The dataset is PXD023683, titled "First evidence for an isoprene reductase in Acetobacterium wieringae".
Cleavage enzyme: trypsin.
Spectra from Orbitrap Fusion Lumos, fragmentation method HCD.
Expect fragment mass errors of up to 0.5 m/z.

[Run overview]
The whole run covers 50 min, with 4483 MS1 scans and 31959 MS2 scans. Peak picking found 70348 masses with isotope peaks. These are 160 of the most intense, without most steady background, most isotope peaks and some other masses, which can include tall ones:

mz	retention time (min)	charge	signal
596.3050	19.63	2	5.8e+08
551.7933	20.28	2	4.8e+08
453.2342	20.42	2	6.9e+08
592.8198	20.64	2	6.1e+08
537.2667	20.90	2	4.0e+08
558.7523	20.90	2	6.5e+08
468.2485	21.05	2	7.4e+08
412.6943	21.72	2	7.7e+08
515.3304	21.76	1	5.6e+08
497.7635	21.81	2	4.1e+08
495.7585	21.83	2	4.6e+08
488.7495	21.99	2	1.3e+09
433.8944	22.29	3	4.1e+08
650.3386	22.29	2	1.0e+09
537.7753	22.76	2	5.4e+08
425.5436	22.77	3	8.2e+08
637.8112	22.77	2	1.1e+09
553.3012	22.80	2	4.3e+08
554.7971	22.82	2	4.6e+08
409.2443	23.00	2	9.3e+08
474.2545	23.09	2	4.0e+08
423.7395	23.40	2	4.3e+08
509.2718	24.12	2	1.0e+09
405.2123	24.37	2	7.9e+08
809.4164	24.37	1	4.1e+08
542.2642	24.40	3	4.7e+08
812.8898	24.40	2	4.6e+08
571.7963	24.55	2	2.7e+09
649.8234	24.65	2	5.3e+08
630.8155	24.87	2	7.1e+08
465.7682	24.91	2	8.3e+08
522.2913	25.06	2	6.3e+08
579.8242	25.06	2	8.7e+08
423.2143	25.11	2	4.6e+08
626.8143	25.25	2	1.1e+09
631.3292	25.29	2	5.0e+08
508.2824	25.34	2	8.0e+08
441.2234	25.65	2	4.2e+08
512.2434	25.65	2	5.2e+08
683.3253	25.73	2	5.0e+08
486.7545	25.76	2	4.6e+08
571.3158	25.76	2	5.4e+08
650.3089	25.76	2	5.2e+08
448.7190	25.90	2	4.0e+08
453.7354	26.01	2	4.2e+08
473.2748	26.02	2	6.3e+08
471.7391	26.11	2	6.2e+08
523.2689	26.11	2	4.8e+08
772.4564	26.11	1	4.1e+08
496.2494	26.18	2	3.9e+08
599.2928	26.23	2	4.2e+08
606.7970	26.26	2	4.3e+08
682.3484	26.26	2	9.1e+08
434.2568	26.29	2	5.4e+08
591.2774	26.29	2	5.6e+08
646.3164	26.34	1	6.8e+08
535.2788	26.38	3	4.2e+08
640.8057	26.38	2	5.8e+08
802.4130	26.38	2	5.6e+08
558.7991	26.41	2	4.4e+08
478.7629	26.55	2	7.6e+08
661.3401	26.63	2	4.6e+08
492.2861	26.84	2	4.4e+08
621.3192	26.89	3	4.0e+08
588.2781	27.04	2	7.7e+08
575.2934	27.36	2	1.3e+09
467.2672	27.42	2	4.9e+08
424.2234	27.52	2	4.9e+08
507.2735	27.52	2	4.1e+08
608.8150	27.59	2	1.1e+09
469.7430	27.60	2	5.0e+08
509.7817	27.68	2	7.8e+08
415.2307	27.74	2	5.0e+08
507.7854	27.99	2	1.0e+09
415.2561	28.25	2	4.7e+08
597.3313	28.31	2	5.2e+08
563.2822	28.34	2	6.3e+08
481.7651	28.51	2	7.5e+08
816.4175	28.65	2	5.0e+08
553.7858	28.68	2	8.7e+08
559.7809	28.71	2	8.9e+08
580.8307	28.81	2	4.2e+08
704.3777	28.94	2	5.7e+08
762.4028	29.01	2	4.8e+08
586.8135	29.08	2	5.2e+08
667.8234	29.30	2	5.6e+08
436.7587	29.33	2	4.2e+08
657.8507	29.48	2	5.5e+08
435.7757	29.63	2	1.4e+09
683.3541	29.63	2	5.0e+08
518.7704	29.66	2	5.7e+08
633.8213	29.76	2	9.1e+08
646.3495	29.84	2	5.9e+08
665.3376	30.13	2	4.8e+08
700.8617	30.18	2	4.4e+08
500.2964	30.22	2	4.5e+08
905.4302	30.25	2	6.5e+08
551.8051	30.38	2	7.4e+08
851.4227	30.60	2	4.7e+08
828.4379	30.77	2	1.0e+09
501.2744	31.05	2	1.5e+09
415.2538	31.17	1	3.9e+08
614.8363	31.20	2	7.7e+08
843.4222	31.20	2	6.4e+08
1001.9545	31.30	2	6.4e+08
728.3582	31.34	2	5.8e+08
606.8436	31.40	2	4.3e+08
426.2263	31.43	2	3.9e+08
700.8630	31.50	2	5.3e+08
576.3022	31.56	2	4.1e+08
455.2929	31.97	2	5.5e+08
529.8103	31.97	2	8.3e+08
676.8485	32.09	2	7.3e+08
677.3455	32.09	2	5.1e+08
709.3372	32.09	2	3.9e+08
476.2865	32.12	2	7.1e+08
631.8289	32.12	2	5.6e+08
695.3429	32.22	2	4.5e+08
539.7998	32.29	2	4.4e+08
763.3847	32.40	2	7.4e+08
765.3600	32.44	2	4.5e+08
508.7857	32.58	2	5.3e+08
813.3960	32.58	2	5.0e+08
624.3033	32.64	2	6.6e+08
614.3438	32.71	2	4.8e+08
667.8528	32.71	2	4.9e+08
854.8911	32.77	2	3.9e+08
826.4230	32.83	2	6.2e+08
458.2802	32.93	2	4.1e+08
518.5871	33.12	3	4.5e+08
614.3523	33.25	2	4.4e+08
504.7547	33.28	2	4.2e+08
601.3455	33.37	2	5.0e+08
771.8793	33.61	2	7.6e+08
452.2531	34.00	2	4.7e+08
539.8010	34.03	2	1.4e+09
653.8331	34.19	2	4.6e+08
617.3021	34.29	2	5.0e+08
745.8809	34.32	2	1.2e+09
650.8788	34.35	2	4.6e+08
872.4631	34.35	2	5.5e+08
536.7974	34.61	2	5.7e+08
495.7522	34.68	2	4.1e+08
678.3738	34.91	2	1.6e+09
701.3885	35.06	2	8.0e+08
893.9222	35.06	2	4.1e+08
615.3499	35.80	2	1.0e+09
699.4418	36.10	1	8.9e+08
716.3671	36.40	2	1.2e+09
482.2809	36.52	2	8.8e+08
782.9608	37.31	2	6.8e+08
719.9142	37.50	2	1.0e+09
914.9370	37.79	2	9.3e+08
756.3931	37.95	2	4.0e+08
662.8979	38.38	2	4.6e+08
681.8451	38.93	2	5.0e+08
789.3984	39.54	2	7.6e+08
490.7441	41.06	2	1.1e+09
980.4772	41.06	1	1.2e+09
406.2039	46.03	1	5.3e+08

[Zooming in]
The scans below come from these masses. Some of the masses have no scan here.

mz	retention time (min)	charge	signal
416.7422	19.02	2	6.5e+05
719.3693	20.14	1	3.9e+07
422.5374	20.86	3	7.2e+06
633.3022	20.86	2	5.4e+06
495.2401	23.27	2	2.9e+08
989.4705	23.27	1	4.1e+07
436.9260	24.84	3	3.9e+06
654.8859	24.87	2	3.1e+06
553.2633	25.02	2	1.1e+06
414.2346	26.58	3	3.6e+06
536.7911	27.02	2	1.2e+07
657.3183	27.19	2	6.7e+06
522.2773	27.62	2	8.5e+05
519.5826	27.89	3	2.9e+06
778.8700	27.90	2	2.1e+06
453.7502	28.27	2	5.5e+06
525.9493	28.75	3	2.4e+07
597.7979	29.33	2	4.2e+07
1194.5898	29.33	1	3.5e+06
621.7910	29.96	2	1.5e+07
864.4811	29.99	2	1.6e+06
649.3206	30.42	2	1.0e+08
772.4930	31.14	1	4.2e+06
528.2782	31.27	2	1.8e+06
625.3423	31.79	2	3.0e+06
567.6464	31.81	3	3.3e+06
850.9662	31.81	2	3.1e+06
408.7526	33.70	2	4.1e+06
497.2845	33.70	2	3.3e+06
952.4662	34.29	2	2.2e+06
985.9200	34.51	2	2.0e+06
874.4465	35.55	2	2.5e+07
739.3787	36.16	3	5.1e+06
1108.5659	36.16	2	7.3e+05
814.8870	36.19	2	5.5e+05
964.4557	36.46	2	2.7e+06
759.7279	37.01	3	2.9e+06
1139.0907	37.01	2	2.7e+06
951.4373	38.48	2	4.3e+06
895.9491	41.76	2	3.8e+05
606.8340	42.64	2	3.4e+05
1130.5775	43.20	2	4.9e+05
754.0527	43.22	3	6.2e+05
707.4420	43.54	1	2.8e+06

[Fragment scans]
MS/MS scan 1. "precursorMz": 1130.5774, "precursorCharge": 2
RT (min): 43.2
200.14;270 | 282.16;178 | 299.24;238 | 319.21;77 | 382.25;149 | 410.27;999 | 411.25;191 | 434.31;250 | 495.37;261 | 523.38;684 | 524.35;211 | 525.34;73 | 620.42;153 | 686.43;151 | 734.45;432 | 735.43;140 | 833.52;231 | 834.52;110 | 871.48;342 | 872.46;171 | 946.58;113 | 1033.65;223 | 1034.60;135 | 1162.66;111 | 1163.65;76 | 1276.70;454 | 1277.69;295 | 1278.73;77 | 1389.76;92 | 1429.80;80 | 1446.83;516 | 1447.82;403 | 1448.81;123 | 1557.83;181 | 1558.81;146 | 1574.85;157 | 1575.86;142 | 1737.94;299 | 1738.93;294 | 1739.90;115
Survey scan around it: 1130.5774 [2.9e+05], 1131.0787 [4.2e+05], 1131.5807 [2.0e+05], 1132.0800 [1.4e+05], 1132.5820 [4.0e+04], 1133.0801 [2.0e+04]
Best hit: [Gln->pyro-Glu]-QVAQIYQGINESLVNSVDATK, probability 0.99
Fragment matches:
410.27  b4
523.38  b5
1446.83  y14
1276.70  y12
734.45  y7
1447.82  y14 isotope
871.48  b8
1737.94  y16
1277.69  y12 isotope
1738.93  y16 isotope
495.37  a5
434.31  y4
833.52  y8
1033.65  y10
524.35  b5 isotope
411.25  b4 isotope
1557.83  y15-NH3
282.16  b3
872.46  b8 isotope
1574.85  y15
620.42  y6
686.43  b6
382.25  a4
1558.81  y15-NH3 isotope
1575.86  y15 isotope
735.43  y7 isotope
1034.60  y10 isotope
946.58  y9
1162.66  y11
834.52  y8 isotope
1389.76  y13
1429.80  y14-NH3
319.21  y3
1163.65  y11 isotope

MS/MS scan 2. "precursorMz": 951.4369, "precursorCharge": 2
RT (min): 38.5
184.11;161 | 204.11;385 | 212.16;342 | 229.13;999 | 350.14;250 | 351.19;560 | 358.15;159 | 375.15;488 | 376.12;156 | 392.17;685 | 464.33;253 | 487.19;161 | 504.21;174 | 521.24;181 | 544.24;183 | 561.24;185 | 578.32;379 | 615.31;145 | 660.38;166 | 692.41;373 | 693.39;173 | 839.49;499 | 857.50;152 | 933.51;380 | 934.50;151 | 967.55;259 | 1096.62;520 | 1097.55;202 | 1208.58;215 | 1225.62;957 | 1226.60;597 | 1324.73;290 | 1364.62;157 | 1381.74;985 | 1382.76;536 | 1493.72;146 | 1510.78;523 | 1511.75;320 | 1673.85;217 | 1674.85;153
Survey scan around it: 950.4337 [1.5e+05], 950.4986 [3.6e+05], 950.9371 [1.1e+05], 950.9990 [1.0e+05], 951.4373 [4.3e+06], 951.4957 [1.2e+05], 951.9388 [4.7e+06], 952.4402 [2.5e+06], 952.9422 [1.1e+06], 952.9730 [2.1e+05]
Best hit: NNYEGVEEQFNNLFGK, probability 0.99
Fragment matches:
229.13  b2
1381.74  y12
1225.62  y10
392.17  b3
1226.60  y10 isotope
351.19  y3
1382.76  y12 isotope
1510.78  y13
1096.62  y9
839.49  y7
375.15  b3-NH3
204.11  y2
578.32  y5 or b5
692.41  y6
212.16  b2-NH3
1511.75  y13 isotope
1324.73  y11
967.55  y8
464.33  y4
1673.85  y14
1208.58  y10-NH3
1097.55  y9 isotope
561.24  b5-NH3
521.24  b4
504.21  b4-NH3
693.39  y6 isotope
660.38  b6-NH3
1364.62  y12-NH3
376.12  b3-NH3 isotope
1674.85  y14 isotope
1493.72  y13-NH3

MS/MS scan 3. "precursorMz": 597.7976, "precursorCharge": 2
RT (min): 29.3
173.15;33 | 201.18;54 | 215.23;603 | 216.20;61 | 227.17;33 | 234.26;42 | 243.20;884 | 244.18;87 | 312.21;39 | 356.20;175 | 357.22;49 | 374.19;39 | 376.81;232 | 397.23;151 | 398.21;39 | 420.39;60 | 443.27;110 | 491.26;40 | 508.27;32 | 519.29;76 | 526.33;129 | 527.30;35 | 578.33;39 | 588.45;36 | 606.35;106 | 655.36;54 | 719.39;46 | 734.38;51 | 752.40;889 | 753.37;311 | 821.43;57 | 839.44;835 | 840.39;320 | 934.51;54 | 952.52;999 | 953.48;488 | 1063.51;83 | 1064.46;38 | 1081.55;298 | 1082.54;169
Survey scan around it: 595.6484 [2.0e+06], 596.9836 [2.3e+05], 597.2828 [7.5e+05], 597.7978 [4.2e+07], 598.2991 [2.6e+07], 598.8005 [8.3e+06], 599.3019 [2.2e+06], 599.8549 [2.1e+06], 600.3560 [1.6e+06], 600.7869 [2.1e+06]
Best hit: IEISPEEYSK, probability 0.99
Fragment matches:
952.52  y8
752.40  y6
243.20  b2
839.44  y7
215.23  a2
953.48  y8 isotope
840.39  y7 isotope
753.37  y6 isotope
1081.55  y9
376.81  y6²⁺
356.20  b3
1082.54  y9 isotope
397.23  y3
526.33  y4
443.27  b4
1063.51  y9-H2O
420.39  y7²⁺
821.43  y7-H2O
655.36  y5
934.51  y8-H2O
734.38  y6-H2O
357.22  b3 isotope
234.26  y2
398.21  y3 isotope
527.30  y4 isotope
508.27  y4-H2O

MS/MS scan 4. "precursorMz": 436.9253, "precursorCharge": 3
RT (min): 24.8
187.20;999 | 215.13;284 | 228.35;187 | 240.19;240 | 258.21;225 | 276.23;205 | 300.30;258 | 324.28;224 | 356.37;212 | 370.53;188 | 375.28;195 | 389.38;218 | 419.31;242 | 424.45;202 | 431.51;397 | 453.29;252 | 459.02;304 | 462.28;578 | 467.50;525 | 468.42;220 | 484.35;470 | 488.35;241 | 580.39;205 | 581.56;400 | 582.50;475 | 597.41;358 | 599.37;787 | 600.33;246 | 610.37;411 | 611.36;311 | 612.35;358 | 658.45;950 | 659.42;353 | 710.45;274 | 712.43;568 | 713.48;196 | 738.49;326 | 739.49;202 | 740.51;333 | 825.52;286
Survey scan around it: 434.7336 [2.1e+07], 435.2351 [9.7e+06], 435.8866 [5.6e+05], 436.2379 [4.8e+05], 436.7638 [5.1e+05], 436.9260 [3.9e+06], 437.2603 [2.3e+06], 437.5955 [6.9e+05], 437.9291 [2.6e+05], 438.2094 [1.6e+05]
Best hit: KQNIIIHSVEK, probability 0.99
Fragment matches:
599.37  y5
462.28  y4
712.43  y6
484.35  b4
597.41  b5
825.52  y7
710.45  b6
300.30  y5²⁺
600.33  y5 isotope
240.19  b2-NH3
258.21  y2-H2O
276.23  y2
580.39  b5-NH3
424.45  b7²⁺
713.48  y6 isotope
375.28  y3

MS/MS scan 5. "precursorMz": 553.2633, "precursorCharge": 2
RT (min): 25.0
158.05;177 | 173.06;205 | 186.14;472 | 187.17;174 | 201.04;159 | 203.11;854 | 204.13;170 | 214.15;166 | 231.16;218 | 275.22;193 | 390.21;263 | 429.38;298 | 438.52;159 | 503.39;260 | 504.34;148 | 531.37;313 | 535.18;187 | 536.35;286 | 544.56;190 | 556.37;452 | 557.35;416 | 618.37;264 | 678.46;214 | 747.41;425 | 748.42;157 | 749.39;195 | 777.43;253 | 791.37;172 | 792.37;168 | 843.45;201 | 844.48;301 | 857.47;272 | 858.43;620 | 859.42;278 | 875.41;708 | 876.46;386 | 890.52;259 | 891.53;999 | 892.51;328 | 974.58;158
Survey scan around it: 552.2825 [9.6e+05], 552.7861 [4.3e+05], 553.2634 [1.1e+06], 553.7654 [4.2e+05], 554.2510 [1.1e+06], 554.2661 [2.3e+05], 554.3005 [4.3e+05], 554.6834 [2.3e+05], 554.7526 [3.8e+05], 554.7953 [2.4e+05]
Best hit: MVQEDIDAGK, probability 0.99
Fragment matches:
203.11  a2
875.41  y8
858.43  y8-NH3
186.14  y2-H2O
747.41  y7
876.46  y8 isotope
429.38  y8-H2O²⁺
859.42  y8-NH3 isotope
857.47  y8-H2O
618.37  y6
390.21  y4
503.39  y5
231.16  b2
275.22  y3
544.56  precursor-H2O²⁺
204.13  y2
214.15  b2-NH3
438.52  y8²⁺
974.58  y9
748.42  y7 isotope

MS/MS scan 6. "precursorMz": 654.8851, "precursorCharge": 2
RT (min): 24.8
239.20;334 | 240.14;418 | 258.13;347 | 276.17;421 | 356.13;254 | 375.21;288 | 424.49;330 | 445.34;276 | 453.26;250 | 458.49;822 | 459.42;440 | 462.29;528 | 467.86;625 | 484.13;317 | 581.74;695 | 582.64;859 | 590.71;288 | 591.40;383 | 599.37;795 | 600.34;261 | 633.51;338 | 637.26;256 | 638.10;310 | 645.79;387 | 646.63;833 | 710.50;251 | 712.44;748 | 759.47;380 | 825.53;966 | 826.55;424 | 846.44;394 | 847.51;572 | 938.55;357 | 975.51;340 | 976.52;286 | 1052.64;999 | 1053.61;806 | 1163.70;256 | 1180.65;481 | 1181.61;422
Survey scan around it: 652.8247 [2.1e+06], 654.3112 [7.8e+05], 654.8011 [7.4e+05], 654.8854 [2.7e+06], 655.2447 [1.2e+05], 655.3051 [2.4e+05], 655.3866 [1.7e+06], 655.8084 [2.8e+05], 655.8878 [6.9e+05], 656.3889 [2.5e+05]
The same neutral mass as scan 4, at another charge and at about the same time. The peaks in common include that scan's b6, b7²⁺, y2, y3, y4, y5, y6 and y7.
Best hit: KQNIIIHSVEK, probability 0.99
Fragment matches:
1052.64  y9
825.53  y7
1053.61  y9 isotope
599.37  y5
712.44  y6
467.86  b8²⁺
847.51  b7
462.29  y4
1180.65  y10
826.55  y7 isotope
1181.61  y10 isotope
276.17  y2
240.14  b2-NH3
645.79  precursor-H2O²⁺
938.55  y8
239.20  b2-H2O
424.49  b7²⁺
590.71  y10²⁺
375.21  y3
445.34  y4-NH3
600.34  y5 isotope
1163.70  y10-NH3
710.50  b6

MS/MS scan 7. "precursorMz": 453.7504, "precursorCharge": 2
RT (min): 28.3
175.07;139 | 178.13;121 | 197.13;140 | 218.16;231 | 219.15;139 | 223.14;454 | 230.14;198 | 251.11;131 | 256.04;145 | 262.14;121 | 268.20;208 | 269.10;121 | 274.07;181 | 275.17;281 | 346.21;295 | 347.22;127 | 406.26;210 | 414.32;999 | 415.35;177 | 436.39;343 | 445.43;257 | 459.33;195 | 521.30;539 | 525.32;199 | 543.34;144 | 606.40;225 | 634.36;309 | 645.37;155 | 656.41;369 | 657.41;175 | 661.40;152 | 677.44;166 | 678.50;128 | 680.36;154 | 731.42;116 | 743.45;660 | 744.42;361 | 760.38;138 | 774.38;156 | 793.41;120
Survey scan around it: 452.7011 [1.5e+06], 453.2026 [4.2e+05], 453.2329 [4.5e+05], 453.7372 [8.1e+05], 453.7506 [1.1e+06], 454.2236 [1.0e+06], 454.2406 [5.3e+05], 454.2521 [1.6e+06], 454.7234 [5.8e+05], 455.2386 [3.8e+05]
Best hit: YSLEPVAK, probability 0.99
Fragment matches:
414.32  y4
743.45  y7
223.14  a2
656.41  y6
744.42  y7 isotope
346.21  b3-H2O
218.16  y2
525.32  y5-H2O
415.35  y4 isotope
657.41  y6 isotope
543.34  y5
760.38  b7
251.11  b2

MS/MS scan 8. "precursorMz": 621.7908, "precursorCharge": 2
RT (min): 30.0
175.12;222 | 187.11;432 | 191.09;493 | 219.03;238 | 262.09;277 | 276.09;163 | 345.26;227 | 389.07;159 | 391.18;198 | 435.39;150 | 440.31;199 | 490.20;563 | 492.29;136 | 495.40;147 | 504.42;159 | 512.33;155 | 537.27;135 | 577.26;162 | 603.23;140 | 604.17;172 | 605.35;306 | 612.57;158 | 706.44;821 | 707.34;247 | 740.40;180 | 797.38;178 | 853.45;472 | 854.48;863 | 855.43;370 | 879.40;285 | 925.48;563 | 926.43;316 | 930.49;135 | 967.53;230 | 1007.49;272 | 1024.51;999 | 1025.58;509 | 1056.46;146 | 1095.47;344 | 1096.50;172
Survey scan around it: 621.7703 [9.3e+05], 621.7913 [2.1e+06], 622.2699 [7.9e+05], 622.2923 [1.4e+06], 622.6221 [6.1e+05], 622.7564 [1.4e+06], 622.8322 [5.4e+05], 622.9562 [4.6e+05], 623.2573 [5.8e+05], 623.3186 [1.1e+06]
Best hit: FAGNFTDVESR, probability 0.99
Fragment matches:
1024.51  y9
706.44  y6
490.20  y4
1025.58  y9 isotope
191.09  a2
853.45  y7
1095.47  y10
605.35  y5
262.09  y2
1007.49  y9-NH3
707.34  y6 isotope
219.03  b2
967.53  y8
175.12  y1
391.18  y3
1096.50  y10 isotope
276.09  b3
537.27  b5

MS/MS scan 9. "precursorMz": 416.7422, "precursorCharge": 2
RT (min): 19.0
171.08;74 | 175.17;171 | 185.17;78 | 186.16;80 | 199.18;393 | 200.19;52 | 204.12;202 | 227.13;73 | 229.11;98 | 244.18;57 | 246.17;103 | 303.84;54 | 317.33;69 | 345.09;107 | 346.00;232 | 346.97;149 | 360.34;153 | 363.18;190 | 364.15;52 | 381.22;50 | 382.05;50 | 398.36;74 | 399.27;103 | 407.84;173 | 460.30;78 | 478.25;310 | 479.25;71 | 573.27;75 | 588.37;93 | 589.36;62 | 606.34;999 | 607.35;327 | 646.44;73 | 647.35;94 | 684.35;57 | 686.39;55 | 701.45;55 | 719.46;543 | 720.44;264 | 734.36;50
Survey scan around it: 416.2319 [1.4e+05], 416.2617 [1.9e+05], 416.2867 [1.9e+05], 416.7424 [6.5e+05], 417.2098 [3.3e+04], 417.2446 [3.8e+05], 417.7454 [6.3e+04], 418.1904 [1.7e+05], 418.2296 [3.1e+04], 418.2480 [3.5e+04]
Best hit: IIKDSEK, probability 0.85
Fragment matches:
606.34  y5
719.46  y6
199.18  a2
607.35  y5 isotope
478.25  y4
720.44  y6 isotope
363.18  y3
407.84  precursor-H2O²⁺
360.34  y6²⁺
345.09  y3-H2O
588.37  y5-H2O
460.30  y4-H2O
227.13  b2
479.25  y4 isotope
701.45  y6-H2O
686.39  b6
303.84  y5²⁺
364.15  y3 isotope

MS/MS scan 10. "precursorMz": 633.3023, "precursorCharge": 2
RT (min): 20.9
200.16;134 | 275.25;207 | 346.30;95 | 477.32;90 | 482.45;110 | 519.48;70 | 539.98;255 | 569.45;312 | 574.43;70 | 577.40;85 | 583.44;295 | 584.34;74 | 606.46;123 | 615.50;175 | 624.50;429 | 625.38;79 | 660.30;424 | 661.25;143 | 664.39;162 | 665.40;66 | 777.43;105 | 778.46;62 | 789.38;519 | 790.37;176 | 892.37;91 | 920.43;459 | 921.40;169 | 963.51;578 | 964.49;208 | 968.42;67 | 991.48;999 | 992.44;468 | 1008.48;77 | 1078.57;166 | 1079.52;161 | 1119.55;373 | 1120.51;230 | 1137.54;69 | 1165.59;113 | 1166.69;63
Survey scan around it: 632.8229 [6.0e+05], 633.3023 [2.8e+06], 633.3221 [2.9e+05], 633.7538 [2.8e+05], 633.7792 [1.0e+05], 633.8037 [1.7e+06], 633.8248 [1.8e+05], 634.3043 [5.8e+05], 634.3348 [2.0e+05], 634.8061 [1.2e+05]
Best hit: RMEAGDEMAKK, probability 0.99
Fragment matches:
991.48  b9
789.38  b7
992.44  b9 isotope
920.43  b8
624.50  precursor-H2O²⁺
660.30  b6
1119.55  b10
1120.51  b10 isotope
275.25  y2
790.37  b7 isotope
921.40  b8 isotope
661.25  b6 isotope
606.46  y5
346.30  y3
892.37  a8
477.32  y4

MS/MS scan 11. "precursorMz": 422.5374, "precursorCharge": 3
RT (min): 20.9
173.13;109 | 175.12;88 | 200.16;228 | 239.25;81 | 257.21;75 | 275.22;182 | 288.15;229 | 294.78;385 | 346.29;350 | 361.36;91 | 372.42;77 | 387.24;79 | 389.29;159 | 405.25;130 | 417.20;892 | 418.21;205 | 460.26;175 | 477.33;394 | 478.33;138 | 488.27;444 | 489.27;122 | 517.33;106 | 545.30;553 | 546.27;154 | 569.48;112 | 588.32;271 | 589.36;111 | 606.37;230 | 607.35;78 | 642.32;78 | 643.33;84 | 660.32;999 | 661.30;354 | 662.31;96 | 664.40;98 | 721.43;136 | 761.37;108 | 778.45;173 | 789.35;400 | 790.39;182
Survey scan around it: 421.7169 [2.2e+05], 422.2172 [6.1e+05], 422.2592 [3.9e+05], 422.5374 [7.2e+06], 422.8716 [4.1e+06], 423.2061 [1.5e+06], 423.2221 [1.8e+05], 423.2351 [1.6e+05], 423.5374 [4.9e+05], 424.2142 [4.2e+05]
The same neutral mass as scan 10, at another charge and at about the same time. The peaks in common include that scan's b6, b7, y2, y3, y4 and y5.
Best hit: RMEAGDEMAKK, probability 0.99
Fragment matches:
660.32  b6
417.20  b3
545.30  b5
488.27  b4
789.35  b7
477.33  y4
661.30  b6 isotope
346.29  y3
588.32  y5-H2O
606.37  y5
288.15  b2
418.21  b3 isotope
790.39  b7 isotope
275.22  y2
460.26  y4-NH3 or a4
778.45  y7
389.29  a3
546.27  b5 isotope
478.33  y4 isotope
721.43  y6
489.27  b4 isotope
589.36  y5-H2O isotope
761.37  y7-NH3 or a7
361.36  y6²⁺
643.33  b6-NH3
239.25  y4²⁺
607.35  y5 isotope
642.32  b6-H2O
257.21  y2-H2O

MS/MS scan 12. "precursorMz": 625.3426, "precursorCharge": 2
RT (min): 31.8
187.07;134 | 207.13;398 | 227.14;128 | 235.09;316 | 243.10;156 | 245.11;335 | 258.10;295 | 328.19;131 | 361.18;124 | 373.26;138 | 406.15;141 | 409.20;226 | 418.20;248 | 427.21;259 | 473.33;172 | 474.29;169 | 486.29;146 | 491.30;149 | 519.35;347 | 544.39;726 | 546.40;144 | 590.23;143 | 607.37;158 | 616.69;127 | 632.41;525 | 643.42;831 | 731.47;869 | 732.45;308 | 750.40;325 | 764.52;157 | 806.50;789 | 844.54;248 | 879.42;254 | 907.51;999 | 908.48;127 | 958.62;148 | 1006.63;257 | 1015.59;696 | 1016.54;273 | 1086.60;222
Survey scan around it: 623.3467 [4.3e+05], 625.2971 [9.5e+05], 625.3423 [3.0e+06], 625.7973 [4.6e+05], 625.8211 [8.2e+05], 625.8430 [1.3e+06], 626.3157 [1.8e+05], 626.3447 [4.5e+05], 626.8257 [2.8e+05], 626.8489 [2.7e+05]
Best hit: YAGNIVISDAVK, probability 0.99
Fragment matches:
731.47  y7
1015.59  y10
632.41  y6
207.13  a2
519.35  y5
235.09  b2
732.45  y7 isotope
1016.54  y10 isotope
844.54  y8
1086.60  y11
491.30  a5
958.62  y9
406.15  b4
616.69  precursor-H2O²⁺

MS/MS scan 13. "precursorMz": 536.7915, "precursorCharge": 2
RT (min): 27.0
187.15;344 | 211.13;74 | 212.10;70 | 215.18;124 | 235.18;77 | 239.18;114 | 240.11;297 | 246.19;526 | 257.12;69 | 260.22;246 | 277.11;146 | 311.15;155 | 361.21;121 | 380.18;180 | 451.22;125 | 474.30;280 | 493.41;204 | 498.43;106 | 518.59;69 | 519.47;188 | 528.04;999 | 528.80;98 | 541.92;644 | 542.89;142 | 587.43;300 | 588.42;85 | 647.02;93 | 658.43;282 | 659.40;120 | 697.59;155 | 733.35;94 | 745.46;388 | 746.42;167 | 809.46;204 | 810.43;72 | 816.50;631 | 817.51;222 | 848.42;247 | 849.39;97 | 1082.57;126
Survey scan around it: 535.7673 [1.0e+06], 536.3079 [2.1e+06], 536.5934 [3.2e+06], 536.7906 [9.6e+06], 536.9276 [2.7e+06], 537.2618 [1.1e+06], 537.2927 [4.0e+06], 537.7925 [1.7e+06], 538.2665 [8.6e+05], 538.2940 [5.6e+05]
Best hit: QQASAIIDAR, probability 0.99
Fragment matches:
528.04  precursor-H2O²⁺
816.50  y8
246.19  y2
745.46  y7
587.43  y5
240.11  b2-NH3
658.43  y6
474.30  y4
817.51  y8 isotope
809.46  b8-H2O
746.42  y7 isotope
311.15  b3-NH3
361.21  y3
659.40  y6 isotope
239.18  b2-H2O
588.42  y5 isotope
257.12  b2

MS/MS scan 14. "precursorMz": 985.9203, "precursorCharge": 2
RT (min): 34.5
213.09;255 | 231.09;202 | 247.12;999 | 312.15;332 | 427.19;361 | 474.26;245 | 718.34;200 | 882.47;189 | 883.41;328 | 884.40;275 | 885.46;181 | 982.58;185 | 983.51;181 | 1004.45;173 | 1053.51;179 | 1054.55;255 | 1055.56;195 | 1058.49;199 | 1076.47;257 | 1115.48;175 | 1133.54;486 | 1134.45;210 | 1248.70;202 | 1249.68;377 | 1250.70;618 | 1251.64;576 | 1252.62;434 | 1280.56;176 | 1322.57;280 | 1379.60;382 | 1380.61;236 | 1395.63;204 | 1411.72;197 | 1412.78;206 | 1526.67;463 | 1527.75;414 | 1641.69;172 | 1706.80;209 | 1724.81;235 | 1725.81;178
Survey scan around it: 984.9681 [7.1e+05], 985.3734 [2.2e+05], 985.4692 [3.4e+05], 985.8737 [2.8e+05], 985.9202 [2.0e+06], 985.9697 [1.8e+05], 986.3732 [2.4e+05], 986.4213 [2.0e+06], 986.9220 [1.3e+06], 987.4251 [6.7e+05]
Best hit: ETVDFGPNFDESEKEPM, probability 0.90
Fragment matches:
247.12  y2
1526.67  y13
1527.75  y13 isotope
1379.60  y12
427.19  b4-H2O
312.15  b3-H2O
1322.57  y11
213.09  b2-H2O
1380.61  y12 isotope
1724.81  b15
1706.80  b15-H2O
231.09  b2
718.34  a7
1725.81  b15 isotope
1641.69  y14

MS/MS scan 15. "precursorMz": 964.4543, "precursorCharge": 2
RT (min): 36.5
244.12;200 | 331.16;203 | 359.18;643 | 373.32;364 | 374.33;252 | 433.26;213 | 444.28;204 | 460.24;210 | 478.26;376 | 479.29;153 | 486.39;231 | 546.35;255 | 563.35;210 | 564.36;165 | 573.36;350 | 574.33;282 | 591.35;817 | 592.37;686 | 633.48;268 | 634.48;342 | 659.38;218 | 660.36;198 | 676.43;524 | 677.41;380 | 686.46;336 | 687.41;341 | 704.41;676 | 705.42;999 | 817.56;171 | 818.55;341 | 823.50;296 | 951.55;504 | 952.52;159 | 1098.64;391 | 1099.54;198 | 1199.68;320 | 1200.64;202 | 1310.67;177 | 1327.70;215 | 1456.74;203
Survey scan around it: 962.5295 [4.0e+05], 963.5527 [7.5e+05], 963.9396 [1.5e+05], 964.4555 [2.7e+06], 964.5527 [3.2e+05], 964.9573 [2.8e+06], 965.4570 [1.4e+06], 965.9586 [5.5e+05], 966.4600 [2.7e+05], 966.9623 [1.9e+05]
Best hit: DQDLEQTFGAFGSVQSAK, probability 0.99
Fragment matches:
359.18  b3
676.43  y7
951.55  y10
1098.64  y11
573.36  a5
1199.68  y12
823.50  y8
659.38  y7-NH3
1327.70  y13
433.26  y4
444.28  a4
1456.74  y14
331.16  a3
1200.64  y12 isotope
244.12  b2
1099.54  y11 isotope
1310.67  y13-NH3
952.52  y10 isotope

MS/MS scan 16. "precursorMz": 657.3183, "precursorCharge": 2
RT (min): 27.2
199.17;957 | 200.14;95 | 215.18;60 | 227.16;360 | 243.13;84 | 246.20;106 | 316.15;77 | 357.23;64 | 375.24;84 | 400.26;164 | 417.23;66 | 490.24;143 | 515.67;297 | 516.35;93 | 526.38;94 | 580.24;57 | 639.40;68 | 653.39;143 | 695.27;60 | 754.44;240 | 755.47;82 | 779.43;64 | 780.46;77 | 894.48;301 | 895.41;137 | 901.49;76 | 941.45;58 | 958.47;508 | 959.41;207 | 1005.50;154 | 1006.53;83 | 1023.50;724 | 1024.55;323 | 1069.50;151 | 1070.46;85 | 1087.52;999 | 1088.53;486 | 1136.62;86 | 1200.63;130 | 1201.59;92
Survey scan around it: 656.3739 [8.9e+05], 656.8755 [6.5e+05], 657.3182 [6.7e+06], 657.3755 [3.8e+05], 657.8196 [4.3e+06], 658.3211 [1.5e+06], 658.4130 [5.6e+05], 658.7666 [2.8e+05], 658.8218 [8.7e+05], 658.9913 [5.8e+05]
Best hit: IIEGM[Oxidation]TYDEVK, probability 0.99
Fragment matches:
1087.52  y9
199.17  a2
958.47  y8
1088.53  y9 isotope
227.16  b2
754.44  y6
959.41  y8 isotope
1069.50  y9-H2O
490.24  y4
653.39  y5
1200.63  y10
246.20  y2
1201.59  y10 isotope
375.24  y3
755.47  y6 isotope
901.49  y7
357.23  y3-H2O
941.45  y8-NH3

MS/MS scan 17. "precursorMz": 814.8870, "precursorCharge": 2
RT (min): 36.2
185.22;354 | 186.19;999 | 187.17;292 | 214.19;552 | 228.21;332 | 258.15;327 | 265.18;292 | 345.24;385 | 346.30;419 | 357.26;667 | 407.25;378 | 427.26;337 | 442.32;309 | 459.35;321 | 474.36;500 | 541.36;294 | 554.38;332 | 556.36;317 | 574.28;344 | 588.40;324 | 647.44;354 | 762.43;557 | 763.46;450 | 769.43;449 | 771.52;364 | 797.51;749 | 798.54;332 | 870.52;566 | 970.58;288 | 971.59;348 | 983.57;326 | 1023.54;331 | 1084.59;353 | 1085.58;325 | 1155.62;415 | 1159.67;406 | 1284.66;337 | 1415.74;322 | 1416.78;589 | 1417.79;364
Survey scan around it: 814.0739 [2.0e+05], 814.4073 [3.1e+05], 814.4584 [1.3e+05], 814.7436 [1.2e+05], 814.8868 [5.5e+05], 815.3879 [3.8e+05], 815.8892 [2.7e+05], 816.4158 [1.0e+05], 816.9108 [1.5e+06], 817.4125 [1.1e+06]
Best hit: NVMEATLTSQFMEK, probability 0.99
Fragment matches:
186.19  a2
870.52  y7
214.19  b2
474.36  b4
769.43  y6
1155.62  y10
345.24  b3
407.25  y3
1084.59  y9
1284.66  y11
554.38  y4
983.57  y8
1415.74  y12

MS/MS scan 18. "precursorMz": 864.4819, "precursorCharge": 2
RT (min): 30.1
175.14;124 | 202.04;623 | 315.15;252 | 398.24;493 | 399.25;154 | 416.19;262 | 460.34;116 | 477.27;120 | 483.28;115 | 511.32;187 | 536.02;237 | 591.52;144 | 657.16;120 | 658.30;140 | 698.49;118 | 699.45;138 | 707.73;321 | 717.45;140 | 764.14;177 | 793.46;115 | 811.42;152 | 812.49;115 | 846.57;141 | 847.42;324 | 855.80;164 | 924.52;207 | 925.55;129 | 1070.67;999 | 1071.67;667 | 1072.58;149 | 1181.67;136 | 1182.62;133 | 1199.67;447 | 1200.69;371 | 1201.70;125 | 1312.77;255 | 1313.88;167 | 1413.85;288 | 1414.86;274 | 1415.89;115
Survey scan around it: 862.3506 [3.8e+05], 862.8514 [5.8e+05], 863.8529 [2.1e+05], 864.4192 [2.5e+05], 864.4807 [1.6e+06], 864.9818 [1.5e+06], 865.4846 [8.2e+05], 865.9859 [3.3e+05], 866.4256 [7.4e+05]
Best hit: SNITIEPQKQESLLK, probability 0.99
Fragment matches:
1070.67  y9
1071.67  y9 isotope
202.04  b2
398.24  b4-H2O
1199.67  y10
1200.69  y10 isotope
707.73  y12²⁺
1413.85  y12
1414.86  y12 isotope
416.19  b4
1312.77  y11
315.15  b3
536.02  y9²⁺
511.32  b5-H2O
764.14  y13²⁺
1313.88  y11 isotope
855.80  precursor-H2O²⁺
591.52  y10-H2O²⁺
717.45  y6
658.30  b6
699.45  y6-H2O
1181.67  y10-H2O
657.16  y11²⁺
698.49  y12-H2O²⁺
460.34  y4

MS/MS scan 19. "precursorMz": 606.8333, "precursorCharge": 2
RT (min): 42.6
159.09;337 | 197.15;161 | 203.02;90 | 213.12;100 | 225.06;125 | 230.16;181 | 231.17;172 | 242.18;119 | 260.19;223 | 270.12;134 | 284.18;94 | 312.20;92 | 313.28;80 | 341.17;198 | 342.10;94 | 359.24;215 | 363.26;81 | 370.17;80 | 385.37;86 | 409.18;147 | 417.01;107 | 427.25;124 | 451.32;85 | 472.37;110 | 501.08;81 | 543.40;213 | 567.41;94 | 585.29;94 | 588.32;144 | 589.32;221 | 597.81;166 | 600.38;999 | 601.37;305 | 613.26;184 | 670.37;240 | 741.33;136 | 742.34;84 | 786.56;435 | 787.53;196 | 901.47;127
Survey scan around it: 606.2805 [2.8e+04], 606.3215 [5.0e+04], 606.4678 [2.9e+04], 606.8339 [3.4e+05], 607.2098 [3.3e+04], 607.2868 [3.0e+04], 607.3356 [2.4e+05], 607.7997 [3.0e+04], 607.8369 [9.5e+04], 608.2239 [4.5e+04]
Best hit: [Gln->pyro-Glu]-QLSDWGAIVIK, probability 0.99
Fragment matches:
600.38  y6
786.56  y7
159.09  immonium W
601.37  y6 isotope
670.37  b6
260.19  y2
359.24  y3
543.40  y5
341.17  y3-H2O
787.53  y7 isotope
613.26  b5
597.81  precursor-H2O²⁺
197.15  a2
409.18  b4-H2O
741.33  b7
901.47  y8
225.06  b2
427.25  b4
242.18  y2-H2O
472.37  y4
585.29  a5
284.18  a3
312.20  b3
451.32  y8²⁺
742.34  b7 isotope

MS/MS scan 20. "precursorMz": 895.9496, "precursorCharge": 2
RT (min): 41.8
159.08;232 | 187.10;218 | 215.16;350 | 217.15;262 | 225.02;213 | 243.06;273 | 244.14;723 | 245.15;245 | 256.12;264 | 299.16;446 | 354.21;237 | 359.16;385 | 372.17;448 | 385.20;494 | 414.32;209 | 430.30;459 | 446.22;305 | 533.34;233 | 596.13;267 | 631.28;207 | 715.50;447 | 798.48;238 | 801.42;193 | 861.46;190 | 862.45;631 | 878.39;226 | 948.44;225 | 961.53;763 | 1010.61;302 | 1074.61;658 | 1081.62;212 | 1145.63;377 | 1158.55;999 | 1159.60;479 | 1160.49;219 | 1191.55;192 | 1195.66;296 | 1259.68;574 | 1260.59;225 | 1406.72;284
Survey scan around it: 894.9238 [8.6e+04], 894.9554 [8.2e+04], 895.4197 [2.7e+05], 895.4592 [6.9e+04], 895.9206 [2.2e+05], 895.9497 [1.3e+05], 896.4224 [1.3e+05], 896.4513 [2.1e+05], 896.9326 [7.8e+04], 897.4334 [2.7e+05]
Best hit: [Carbamyl]-IVEFTPSLSINDEQR, probability 0.40
Fragment matches:
1158.55  y10
1259.68  y11
385.20  b3
1159.60  y10 isotope
1406.72  y12
256.12  b2
1260.59  y11 isotope
861.46  y7

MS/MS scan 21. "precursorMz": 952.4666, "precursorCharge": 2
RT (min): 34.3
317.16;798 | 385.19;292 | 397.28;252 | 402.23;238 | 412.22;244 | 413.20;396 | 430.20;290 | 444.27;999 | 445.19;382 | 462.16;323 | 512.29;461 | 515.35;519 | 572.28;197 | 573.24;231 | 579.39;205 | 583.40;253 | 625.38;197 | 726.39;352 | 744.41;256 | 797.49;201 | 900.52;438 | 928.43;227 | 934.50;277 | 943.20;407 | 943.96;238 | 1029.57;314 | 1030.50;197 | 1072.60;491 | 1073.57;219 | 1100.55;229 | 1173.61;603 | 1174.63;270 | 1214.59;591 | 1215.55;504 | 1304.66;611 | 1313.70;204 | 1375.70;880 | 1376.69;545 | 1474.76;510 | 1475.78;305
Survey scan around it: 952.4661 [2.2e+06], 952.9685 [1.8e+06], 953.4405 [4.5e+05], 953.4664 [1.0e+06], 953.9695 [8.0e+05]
Best hit: QGMIVAMTGDGVNDAPSIK, probability 0.99
Fragment matches:
444.27  y4
1375.70  y14
317.16  b3
1304.66  y13
1173.61  y12
1376.69  y14 isotope
515.35  y5
1474.76  y15
1072.60  y11
512.29  b5-NH3
900.52  y9
943.20  precursor-H2O²⁺
413.20  b4-NH3
445.19  y4 isotope
726.39  y7-H2O
1475.78  y15 isotope
430.20  b4
1174.63  y12 isotope
744.41  y7
583.40  b6-NH3
412.22  b4-H2O
402.23  a4
1073.57  y11 isotope
572.28  a6

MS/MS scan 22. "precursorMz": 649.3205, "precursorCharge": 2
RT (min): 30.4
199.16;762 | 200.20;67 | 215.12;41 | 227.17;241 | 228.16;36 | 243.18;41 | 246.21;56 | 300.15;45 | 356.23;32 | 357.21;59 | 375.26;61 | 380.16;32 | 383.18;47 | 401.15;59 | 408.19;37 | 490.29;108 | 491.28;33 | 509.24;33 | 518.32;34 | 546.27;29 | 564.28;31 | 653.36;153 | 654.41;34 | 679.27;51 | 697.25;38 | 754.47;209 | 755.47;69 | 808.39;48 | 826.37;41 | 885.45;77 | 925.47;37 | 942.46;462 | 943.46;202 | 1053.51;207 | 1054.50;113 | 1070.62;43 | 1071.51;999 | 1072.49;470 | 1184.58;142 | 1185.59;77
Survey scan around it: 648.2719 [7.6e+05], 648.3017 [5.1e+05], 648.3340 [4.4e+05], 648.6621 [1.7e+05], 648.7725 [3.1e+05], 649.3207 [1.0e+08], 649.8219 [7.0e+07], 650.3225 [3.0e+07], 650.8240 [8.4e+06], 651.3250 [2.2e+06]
Against scan 16, the neutral mass is about 16.00 Da lighter. Shared peaks include that scan's b2, y2, y3, y4, y5 and y6. Moved by the same mass: that scan's y7 to 885.45, y8 to 942.46, y9 to 1071.51, y10 to 1184.58.
Best hit: IIEGMTYDEVK, probability 0.99
Fragment matches:
1071.51  y9
199.16  a2
1072.49  y9 isotope
942.46  y8
227.17  b2
754.47  y6
1053.51  y9-H2O
943.46  y8 isotope
653.36  y5
1184.58  y10
490.29  y4
1185.59  y10 isotope
885.45  y7
755.47  y6 isotope
375.26  y3
357.21  y3-H2O
246.21  y2
808.39  b7
925.47  y8-NH3
654.41  y5 isotope
491.28  y4 isotope
356.23  b3

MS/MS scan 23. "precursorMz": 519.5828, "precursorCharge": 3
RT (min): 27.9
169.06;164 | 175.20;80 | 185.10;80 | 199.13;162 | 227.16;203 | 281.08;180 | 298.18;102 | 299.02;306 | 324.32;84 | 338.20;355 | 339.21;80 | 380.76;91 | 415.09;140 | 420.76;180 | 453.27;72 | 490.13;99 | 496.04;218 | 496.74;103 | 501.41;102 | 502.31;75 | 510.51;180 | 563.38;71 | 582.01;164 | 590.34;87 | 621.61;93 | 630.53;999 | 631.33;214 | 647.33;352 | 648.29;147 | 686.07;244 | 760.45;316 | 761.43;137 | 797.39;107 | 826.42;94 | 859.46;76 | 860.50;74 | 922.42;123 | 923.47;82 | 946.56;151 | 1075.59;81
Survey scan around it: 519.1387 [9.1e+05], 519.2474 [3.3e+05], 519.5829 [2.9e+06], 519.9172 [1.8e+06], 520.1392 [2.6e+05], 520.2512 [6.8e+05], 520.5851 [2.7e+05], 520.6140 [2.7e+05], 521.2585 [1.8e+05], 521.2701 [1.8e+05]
Best hit: APEPSESVLGHDYR, probability 0.99
Fragment matches:
630.53  y11²⁺
338.20  y2
647.33  y5
760.45  y6
686.07  y12-H2O²⁺
496.04  y13³⁺
227.16  y3²⁺
420.76  y11³⁺
582.01  y10²⁺
169.06  b2
946.56  y8
648.29  y5 isotope
761.43  y6 isotope
797.39  b8
298.18  b3
380.76  y6²⁺
590.34  y4
324.32  y5²⁺
1075.59  y9
175.20  y1
859.46  y7
453.27  y3

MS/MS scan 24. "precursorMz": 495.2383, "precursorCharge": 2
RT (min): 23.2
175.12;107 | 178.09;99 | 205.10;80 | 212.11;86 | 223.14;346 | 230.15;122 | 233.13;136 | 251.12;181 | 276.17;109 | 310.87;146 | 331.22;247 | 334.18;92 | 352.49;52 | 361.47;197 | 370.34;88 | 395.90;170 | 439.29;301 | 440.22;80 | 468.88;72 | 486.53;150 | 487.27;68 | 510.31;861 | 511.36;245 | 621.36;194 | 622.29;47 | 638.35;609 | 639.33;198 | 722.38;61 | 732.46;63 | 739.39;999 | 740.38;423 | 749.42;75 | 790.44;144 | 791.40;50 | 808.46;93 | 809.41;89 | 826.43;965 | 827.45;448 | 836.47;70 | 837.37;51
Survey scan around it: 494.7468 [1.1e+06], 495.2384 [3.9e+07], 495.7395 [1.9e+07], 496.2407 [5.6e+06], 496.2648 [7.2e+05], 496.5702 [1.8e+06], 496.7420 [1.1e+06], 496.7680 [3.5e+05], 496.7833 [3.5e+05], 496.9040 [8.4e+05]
Best hit: YSTQAYTR, probability 0.99
Fragment matches:
739.39  y6
826.43  y7
510.31  y4
638.35  y5
827.45  y7 isotope
740.38  y6 isotope
223.14  a2
439.29  y3
511.36  y4 isotope
639.33  y5 isotope
621.36  y5-NH3
251.12  b2
486.53  precursor-H2O²⁺
310.87  y5-H2O²⁺
233.13  b2-H2O
276.17  y2
175.12  y1
808.46  y7-H2O
334.18  b3-H2O
370.34  y6²⁺
440.22  y3 isotope
722.38  y6-NH3
622.29  y5-NH3 isotope

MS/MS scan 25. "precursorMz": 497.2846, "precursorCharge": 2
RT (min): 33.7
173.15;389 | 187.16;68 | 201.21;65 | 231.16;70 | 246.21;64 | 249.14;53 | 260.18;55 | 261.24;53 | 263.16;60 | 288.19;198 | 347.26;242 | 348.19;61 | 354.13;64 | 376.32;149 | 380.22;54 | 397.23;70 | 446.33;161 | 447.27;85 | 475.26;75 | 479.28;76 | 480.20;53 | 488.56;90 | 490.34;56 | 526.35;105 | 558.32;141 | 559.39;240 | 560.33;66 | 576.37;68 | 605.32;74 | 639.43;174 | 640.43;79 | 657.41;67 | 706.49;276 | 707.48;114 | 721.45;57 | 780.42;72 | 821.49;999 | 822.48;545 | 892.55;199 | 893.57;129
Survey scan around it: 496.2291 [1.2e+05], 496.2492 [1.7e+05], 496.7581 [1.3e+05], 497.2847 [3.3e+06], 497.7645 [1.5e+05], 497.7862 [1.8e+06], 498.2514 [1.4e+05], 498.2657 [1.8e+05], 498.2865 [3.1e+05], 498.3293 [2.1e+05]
Best hit: TADFLVTVK, probability 0.99
Fragment matches:
821.49  y7
822.48  y7 isotope
173.15  b2
706.49  y6
347.26  y3
559.39  y5
892.55  y8
288.19  b3
446.33  y4
893.57  y8 isotope
707.48  y6 isotope
488.56  precursor-H2O²⁺
560.33  y5 isotope
246.21  y2
260.18  a3

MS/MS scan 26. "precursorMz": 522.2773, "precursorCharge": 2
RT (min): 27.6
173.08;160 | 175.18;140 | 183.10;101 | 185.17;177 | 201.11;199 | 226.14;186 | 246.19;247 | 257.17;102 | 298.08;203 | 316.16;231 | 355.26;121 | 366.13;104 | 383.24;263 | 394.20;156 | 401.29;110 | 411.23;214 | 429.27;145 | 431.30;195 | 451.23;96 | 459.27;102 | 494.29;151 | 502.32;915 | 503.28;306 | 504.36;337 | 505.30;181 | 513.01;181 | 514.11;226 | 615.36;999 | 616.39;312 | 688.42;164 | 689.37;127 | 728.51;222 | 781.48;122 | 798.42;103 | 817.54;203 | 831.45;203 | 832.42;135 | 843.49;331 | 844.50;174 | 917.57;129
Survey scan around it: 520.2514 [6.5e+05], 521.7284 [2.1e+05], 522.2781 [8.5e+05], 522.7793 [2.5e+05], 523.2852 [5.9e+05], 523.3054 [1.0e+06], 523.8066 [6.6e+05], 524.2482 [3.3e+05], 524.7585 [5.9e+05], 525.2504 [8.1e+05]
Best hit: EADIIAQAGR, probability 0.99
Fragment matches:
615.36  y6
502.32  y5
843.49  y8
616.39  y6 isotope
503.28  y5 isotope
316.16  b3
728.51  y7
411.23  b4-H2O
298.08  b3-H2O
201.11  b2
431.30  y4
844.50  y8 isotope
173.08  a2
429.27  b4
175.18  y1
401.29  a4
183.10  b2-H2O

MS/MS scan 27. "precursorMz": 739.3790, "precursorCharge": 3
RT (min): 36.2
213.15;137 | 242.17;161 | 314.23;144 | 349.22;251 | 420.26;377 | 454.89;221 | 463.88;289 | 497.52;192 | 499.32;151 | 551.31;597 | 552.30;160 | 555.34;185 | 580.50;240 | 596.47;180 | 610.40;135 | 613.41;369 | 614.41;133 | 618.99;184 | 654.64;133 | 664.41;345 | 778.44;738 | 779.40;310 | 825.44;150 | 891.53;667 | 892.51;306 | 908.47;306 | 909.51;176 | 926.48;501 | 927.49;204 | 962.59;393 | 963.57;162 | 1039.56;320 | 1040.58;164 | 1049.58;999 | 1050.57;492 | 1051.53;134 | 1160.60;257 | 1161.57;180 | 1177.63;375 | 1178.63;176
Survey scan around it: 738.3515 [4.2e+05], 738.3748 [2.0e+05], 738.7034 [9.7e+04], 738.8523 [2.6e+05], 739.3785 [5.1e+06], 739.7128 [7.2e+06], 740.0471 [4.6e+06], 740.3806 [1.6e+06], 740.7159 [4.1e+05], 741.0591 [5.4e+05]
Best hit: IKQENPDTLQSALNIMASDK, probability 0.99
Fragment matches:
1049.58  y10
778.44  y7
891.53  y8
551.31  y5
926.48  b8
1050.57  y10 isotope
962.59  y9
420.26  y4
1177.63  y11
613.41  b5
664.41  y6
1039.56  b9
779.40  y7 isotope
892.51  y8 isotope
908.47  b8-H2O
463.88  b8²⁺
1160.60  y11-NH3
349.22  y3
580.50  y11-H2O²⁺
927.49  b8 isotope
618.99  b11-H2O²⁺
1161.57  y11-NH3 isotope
1178.63  y11 isotope
1040.58  b9 isotope
963.57  y9 isotope
242.17  b2
552.30  y5 isotope
499.32  b4
825.44  b7
614.41  b5 isotope

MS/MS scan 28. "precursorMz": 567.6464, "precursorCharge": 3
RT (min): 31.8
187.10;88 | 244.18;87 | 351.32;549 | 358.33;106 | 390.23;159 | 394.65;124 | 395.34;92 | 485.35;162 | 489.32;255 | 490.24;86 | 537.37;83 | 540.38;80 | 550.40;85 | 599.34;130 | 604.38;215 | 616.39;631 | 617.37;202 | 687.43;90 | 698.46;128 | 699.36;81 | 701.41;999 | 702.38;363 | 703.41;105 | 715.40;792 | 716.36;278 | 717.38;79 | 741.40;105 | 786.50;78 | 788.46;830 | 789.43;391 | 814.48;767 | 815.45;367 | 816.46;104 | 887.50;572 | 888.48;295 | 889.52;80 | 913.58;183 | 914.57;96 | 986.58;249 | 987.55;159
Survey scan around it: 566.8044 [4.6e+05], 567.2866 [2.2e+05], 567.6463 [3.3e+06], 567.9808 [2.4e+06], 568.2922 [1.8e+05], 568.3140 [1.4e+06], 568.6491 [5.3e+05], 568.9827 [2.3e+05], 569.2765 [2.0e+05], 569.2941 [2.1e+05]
Best hit: KLENMVVVSPDVGSVK, probability 0.99
Fragment matches:
701.41  y7
788.46  y8
715.40  b6
814.48  b7
616.39  b5
887.50  y9
351.32  y7²⁺
789.43  y8 isotope
815.45  b7 isotope
702.38  y7 isotope
888.48  y9 isotope
716.36  b6 isotope
489.32  y5
986.58  y10
604.38  y6
617.37  b5 isotope
913.58  b8
485.35  b4
390.23  y4
987.55  y10 isotope
599.34  b5-NH3
698.46  b6-NH3
394.65  y8²⁺
358.33  b6²⁺
914.57  b8 isotope
687.43  a6
490.24  y5 isotope
540.38  b10-H2O²⁺
786.50  a7

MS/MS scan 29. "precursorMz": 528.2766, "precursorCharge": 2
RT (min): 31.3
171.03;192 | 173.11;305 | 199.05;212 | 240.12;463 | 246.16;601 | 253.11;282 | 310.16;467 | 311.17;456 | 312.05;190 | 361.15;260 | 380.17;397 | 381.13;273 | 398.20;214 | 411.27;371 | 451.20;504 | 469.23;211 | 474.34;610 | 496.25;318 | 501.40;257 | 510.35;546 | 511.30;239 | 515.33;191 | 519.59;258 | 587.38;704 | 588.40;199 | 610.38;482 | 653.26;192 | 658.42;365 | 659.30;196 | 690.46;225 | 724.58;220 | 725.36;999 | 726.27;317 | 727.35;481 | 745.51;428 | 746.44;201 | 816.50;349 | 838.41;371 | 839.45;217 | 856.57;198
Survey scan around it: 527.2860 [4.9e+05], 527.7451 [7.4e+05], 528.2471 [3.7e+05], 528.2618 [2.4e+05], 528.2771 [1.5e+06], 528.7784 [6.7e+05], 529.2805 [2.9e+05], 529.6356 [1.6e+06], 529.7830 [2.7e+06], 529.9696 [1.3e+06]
Compared with scan 13, the neutral mass is about 17.03 Da lighter. Recurring here: that scan's y2, y3, y4, y5, y6, y7 and y8. Shifted by that mass: scan 13's b2 to 240.12.
Best hit: [Gln->pyro-Glu]-QQASAIIDAR, probability 0.99
Fragment matches:
587.38  y5
474.34  y4
246.16  y2
451.20  b5-H2O
240.12  b2
745.51  y7
380.17  b4-H2O
658.42  y6
816.50  y8
361.15  y3
519.59  precursor-H2O²⁺
398.20  b4
469.23  b5
746.44  y7 isotope
588.40  y5 isotope
659.30  y6 isotope

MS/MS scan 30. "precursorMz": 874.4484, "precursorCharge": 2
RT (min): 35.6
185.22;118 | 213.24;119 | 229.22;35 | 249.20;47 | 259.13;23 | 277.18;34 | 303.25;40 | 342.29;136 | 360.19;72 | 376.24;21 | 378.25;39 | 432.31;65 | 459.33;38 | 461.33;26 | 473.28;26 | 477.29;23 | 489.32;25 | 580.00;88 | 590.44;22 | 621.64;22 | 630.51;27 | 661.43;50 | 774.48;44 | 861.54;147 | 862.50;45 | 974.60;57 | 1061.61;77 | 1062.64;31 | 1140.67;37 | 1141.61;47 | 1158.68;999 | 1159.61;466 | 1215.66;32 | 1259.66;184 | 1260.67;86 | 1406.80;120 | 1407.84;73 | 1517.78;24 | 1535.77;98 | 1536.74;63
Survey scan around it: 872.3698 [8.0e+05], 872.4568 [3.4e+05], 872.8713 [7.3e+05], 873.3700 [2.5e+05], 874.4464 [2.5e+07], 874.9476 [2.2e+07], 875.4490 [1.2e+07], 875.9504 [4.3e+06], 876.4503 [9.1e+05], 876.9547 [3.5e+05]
Best hit: IVEFTPSLSINDEQR, probability 0.99
Fragment matches:
1158.68  y10
1159.61  y10 isotope
1259.66  y11
861.54  y7
342.29  b3
1406.80  y12
213.24  b2
185.22  a2
1535.77  y13
580.00  y10²⁺
1260.67  y11 isotope
1061.61  y9
1407.84  y12 isotope
432.31  y3
1536.74  y13 isotope
661.43  y5
1141.61  y10-NH3
862.50  y7 isotope
303.25  y2
1140.67  y10-H2O
1062.64  y9 isotope
630.51  y11²⁺
461.33  a4
489.32  b4
1517.78  y13-H2O
590.44  b5

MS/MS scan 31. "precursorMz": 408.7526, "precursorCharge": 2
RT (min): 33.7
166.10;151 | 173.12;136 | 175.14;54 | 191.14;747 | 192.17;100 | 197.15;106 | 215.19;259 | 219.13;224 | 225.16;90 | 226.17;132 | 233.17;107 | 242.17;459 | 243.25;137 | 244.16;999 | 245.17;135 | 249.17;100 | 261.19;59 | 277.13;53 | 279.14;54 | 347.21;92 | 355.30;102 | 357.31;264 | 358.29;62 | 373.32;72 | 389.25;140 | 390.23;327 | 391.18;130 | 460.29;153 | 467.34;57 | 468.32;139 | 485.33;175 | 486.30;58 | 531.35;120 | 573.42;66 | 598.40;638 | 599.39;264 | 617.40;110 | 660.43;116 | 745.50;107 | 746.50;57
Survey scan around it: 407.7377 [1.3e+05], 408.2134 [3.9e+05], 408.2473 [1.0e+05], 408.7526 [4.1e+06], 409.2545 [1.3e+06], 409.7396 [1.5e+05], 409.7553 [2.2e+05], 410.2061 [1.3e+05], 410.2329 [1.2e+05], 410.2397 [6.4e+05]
Best hit: AFLQIPK, probability 0.85
Fragment matches:
244.16  y2
191.14  a2
598.40  y5
357.31  y3
599.39  y5 isotope
219.13  b2
485.33  y4
460.29  b4
468.32  y4-NH3
226.17  y2-H2O
745.50  y6
373.32  y6²⁺
573.42  b5
358.29  y3 isotope
486.30  y4 isotope
467.34  y4-H2O
746.50  y6 isotope

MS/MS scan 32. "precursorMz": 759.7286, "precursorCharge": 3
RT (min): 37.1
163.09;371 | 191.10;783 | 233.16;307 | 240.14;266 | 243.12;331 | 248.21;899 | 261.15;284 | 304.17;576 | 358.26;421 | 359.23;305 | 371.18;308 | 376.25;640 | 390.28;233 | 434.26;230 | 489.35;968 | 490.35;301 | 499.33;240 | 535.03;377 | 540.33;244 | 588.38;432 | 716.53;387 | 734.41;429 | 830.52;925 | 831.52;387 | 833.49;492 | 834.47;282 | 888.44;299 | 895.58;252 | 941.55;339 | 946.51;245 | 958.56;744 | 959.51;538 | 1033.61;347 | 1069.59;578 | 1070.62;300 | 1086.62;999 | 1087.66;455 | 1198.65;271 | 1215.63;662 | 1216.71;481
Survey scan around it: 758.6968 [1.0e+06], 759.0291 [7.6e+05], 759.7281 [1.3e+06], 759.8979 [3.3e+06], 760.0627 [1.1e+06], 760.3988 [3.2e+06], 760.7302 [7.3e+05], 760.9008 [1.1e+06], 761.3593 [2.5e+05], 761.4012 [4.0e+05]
Compared with scan 1, this peptide measures about 17.02 Da heavier. Shared peaks include scan 1's y4, y7, y8, y9 and y10. Moved by the same mass: that scan's b5 to 540.33, b8 to 888.44.
Best hit: QVAQIYQGINESLVNSVDATK, probability 0.90
Fragment matches:
248.21  y2
833.49  y8
734.41  y7
1033.61  y10
888.44  b8
834.47  y8 isotope
946.51  y9
540.33  b5
434.26  y4

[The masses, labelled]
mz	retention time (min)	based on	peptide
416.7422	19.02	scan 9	IIKDSEK
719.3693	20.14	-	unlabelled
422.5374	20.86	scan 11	RMEAGDEMAKK
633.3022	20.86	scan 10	RMEAGDEMAKK
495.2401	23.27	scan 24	YSTQAYTR
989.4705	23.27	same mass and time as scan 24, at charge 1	YSTQAYTR
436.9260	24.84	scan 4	KQNIIIHSVEK
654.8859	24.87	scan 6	KQNIIIHSVEK
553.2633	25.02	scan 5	MVQEDIDAGK
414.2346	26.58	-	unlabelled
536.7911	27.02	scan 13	QQASAIIDAR
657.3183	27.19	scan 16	IIEGM[Oxidation]TYDEVK
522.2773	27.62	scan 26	EADIIAQAGR
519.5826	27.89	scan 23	APEPSESVLGHDYR
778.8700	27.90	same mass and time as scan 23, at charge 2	APEPSESVLGHDYR
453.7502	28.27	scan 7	YSLEPVAK
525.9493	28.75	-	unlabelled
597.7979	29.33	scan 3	IEISPEEYSK
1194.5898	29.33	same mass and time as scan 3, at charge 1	IEISPEEYSK
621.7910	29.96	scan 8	FAGNFTDVESR
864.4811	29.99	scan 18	SNITIEPQKQESLLK
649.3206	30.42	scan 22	IIEGMTYDEVK
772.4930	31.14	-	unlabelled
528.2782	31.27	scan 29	[Gln->pyro-Glu]-QQASAIIDAR
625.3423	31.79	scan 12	YAGNIVISDAVK
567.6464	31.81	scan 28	KLENMVVVSPDVGSVK
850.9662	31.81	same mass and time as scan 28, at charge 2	KLENMVVVSPDVGSVK
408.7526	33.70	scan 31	AFLQIPK
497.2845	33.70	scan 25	TADFLVTVK
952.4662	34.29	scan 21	QGMIVAMTGDGVNDAPSIK
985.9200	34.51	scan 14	ETVDFGPNFDESEKEPM
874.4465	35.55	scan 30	IVEFTPSLSINDEQR
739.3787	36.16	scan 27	IKQENPDTLQSALNIMASDK
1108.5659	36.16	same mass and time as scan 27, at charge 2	IKQENPDTLQSALNIMASDK
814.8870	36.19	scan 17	NVMEATLTSQFMEK
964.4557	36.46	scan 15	DQDLEQTFGAFGSVQSAK
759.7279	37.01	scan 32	QVAQIYQGINESLVNSVDATK
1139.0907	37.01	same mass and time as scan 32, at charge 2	QVAQIYQGINESLVNSVDATK
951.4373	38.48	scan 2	NNYEGVEEQFNNLFGK
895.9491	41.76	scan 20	[Carbamyl]-IVEFTPSLSINDEQR (only a guess)
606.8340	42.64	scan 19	[Gln->pyro-Glu]-QLSDWGAIVIK
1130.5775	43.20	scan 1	[Gln->pyro-Glu]-QVAQIYQGINESLVNSVDATK
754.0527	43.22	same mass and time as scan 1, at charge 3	[Gln->pyro-Glu]-QVAQIYQGINESLVNSVDATK
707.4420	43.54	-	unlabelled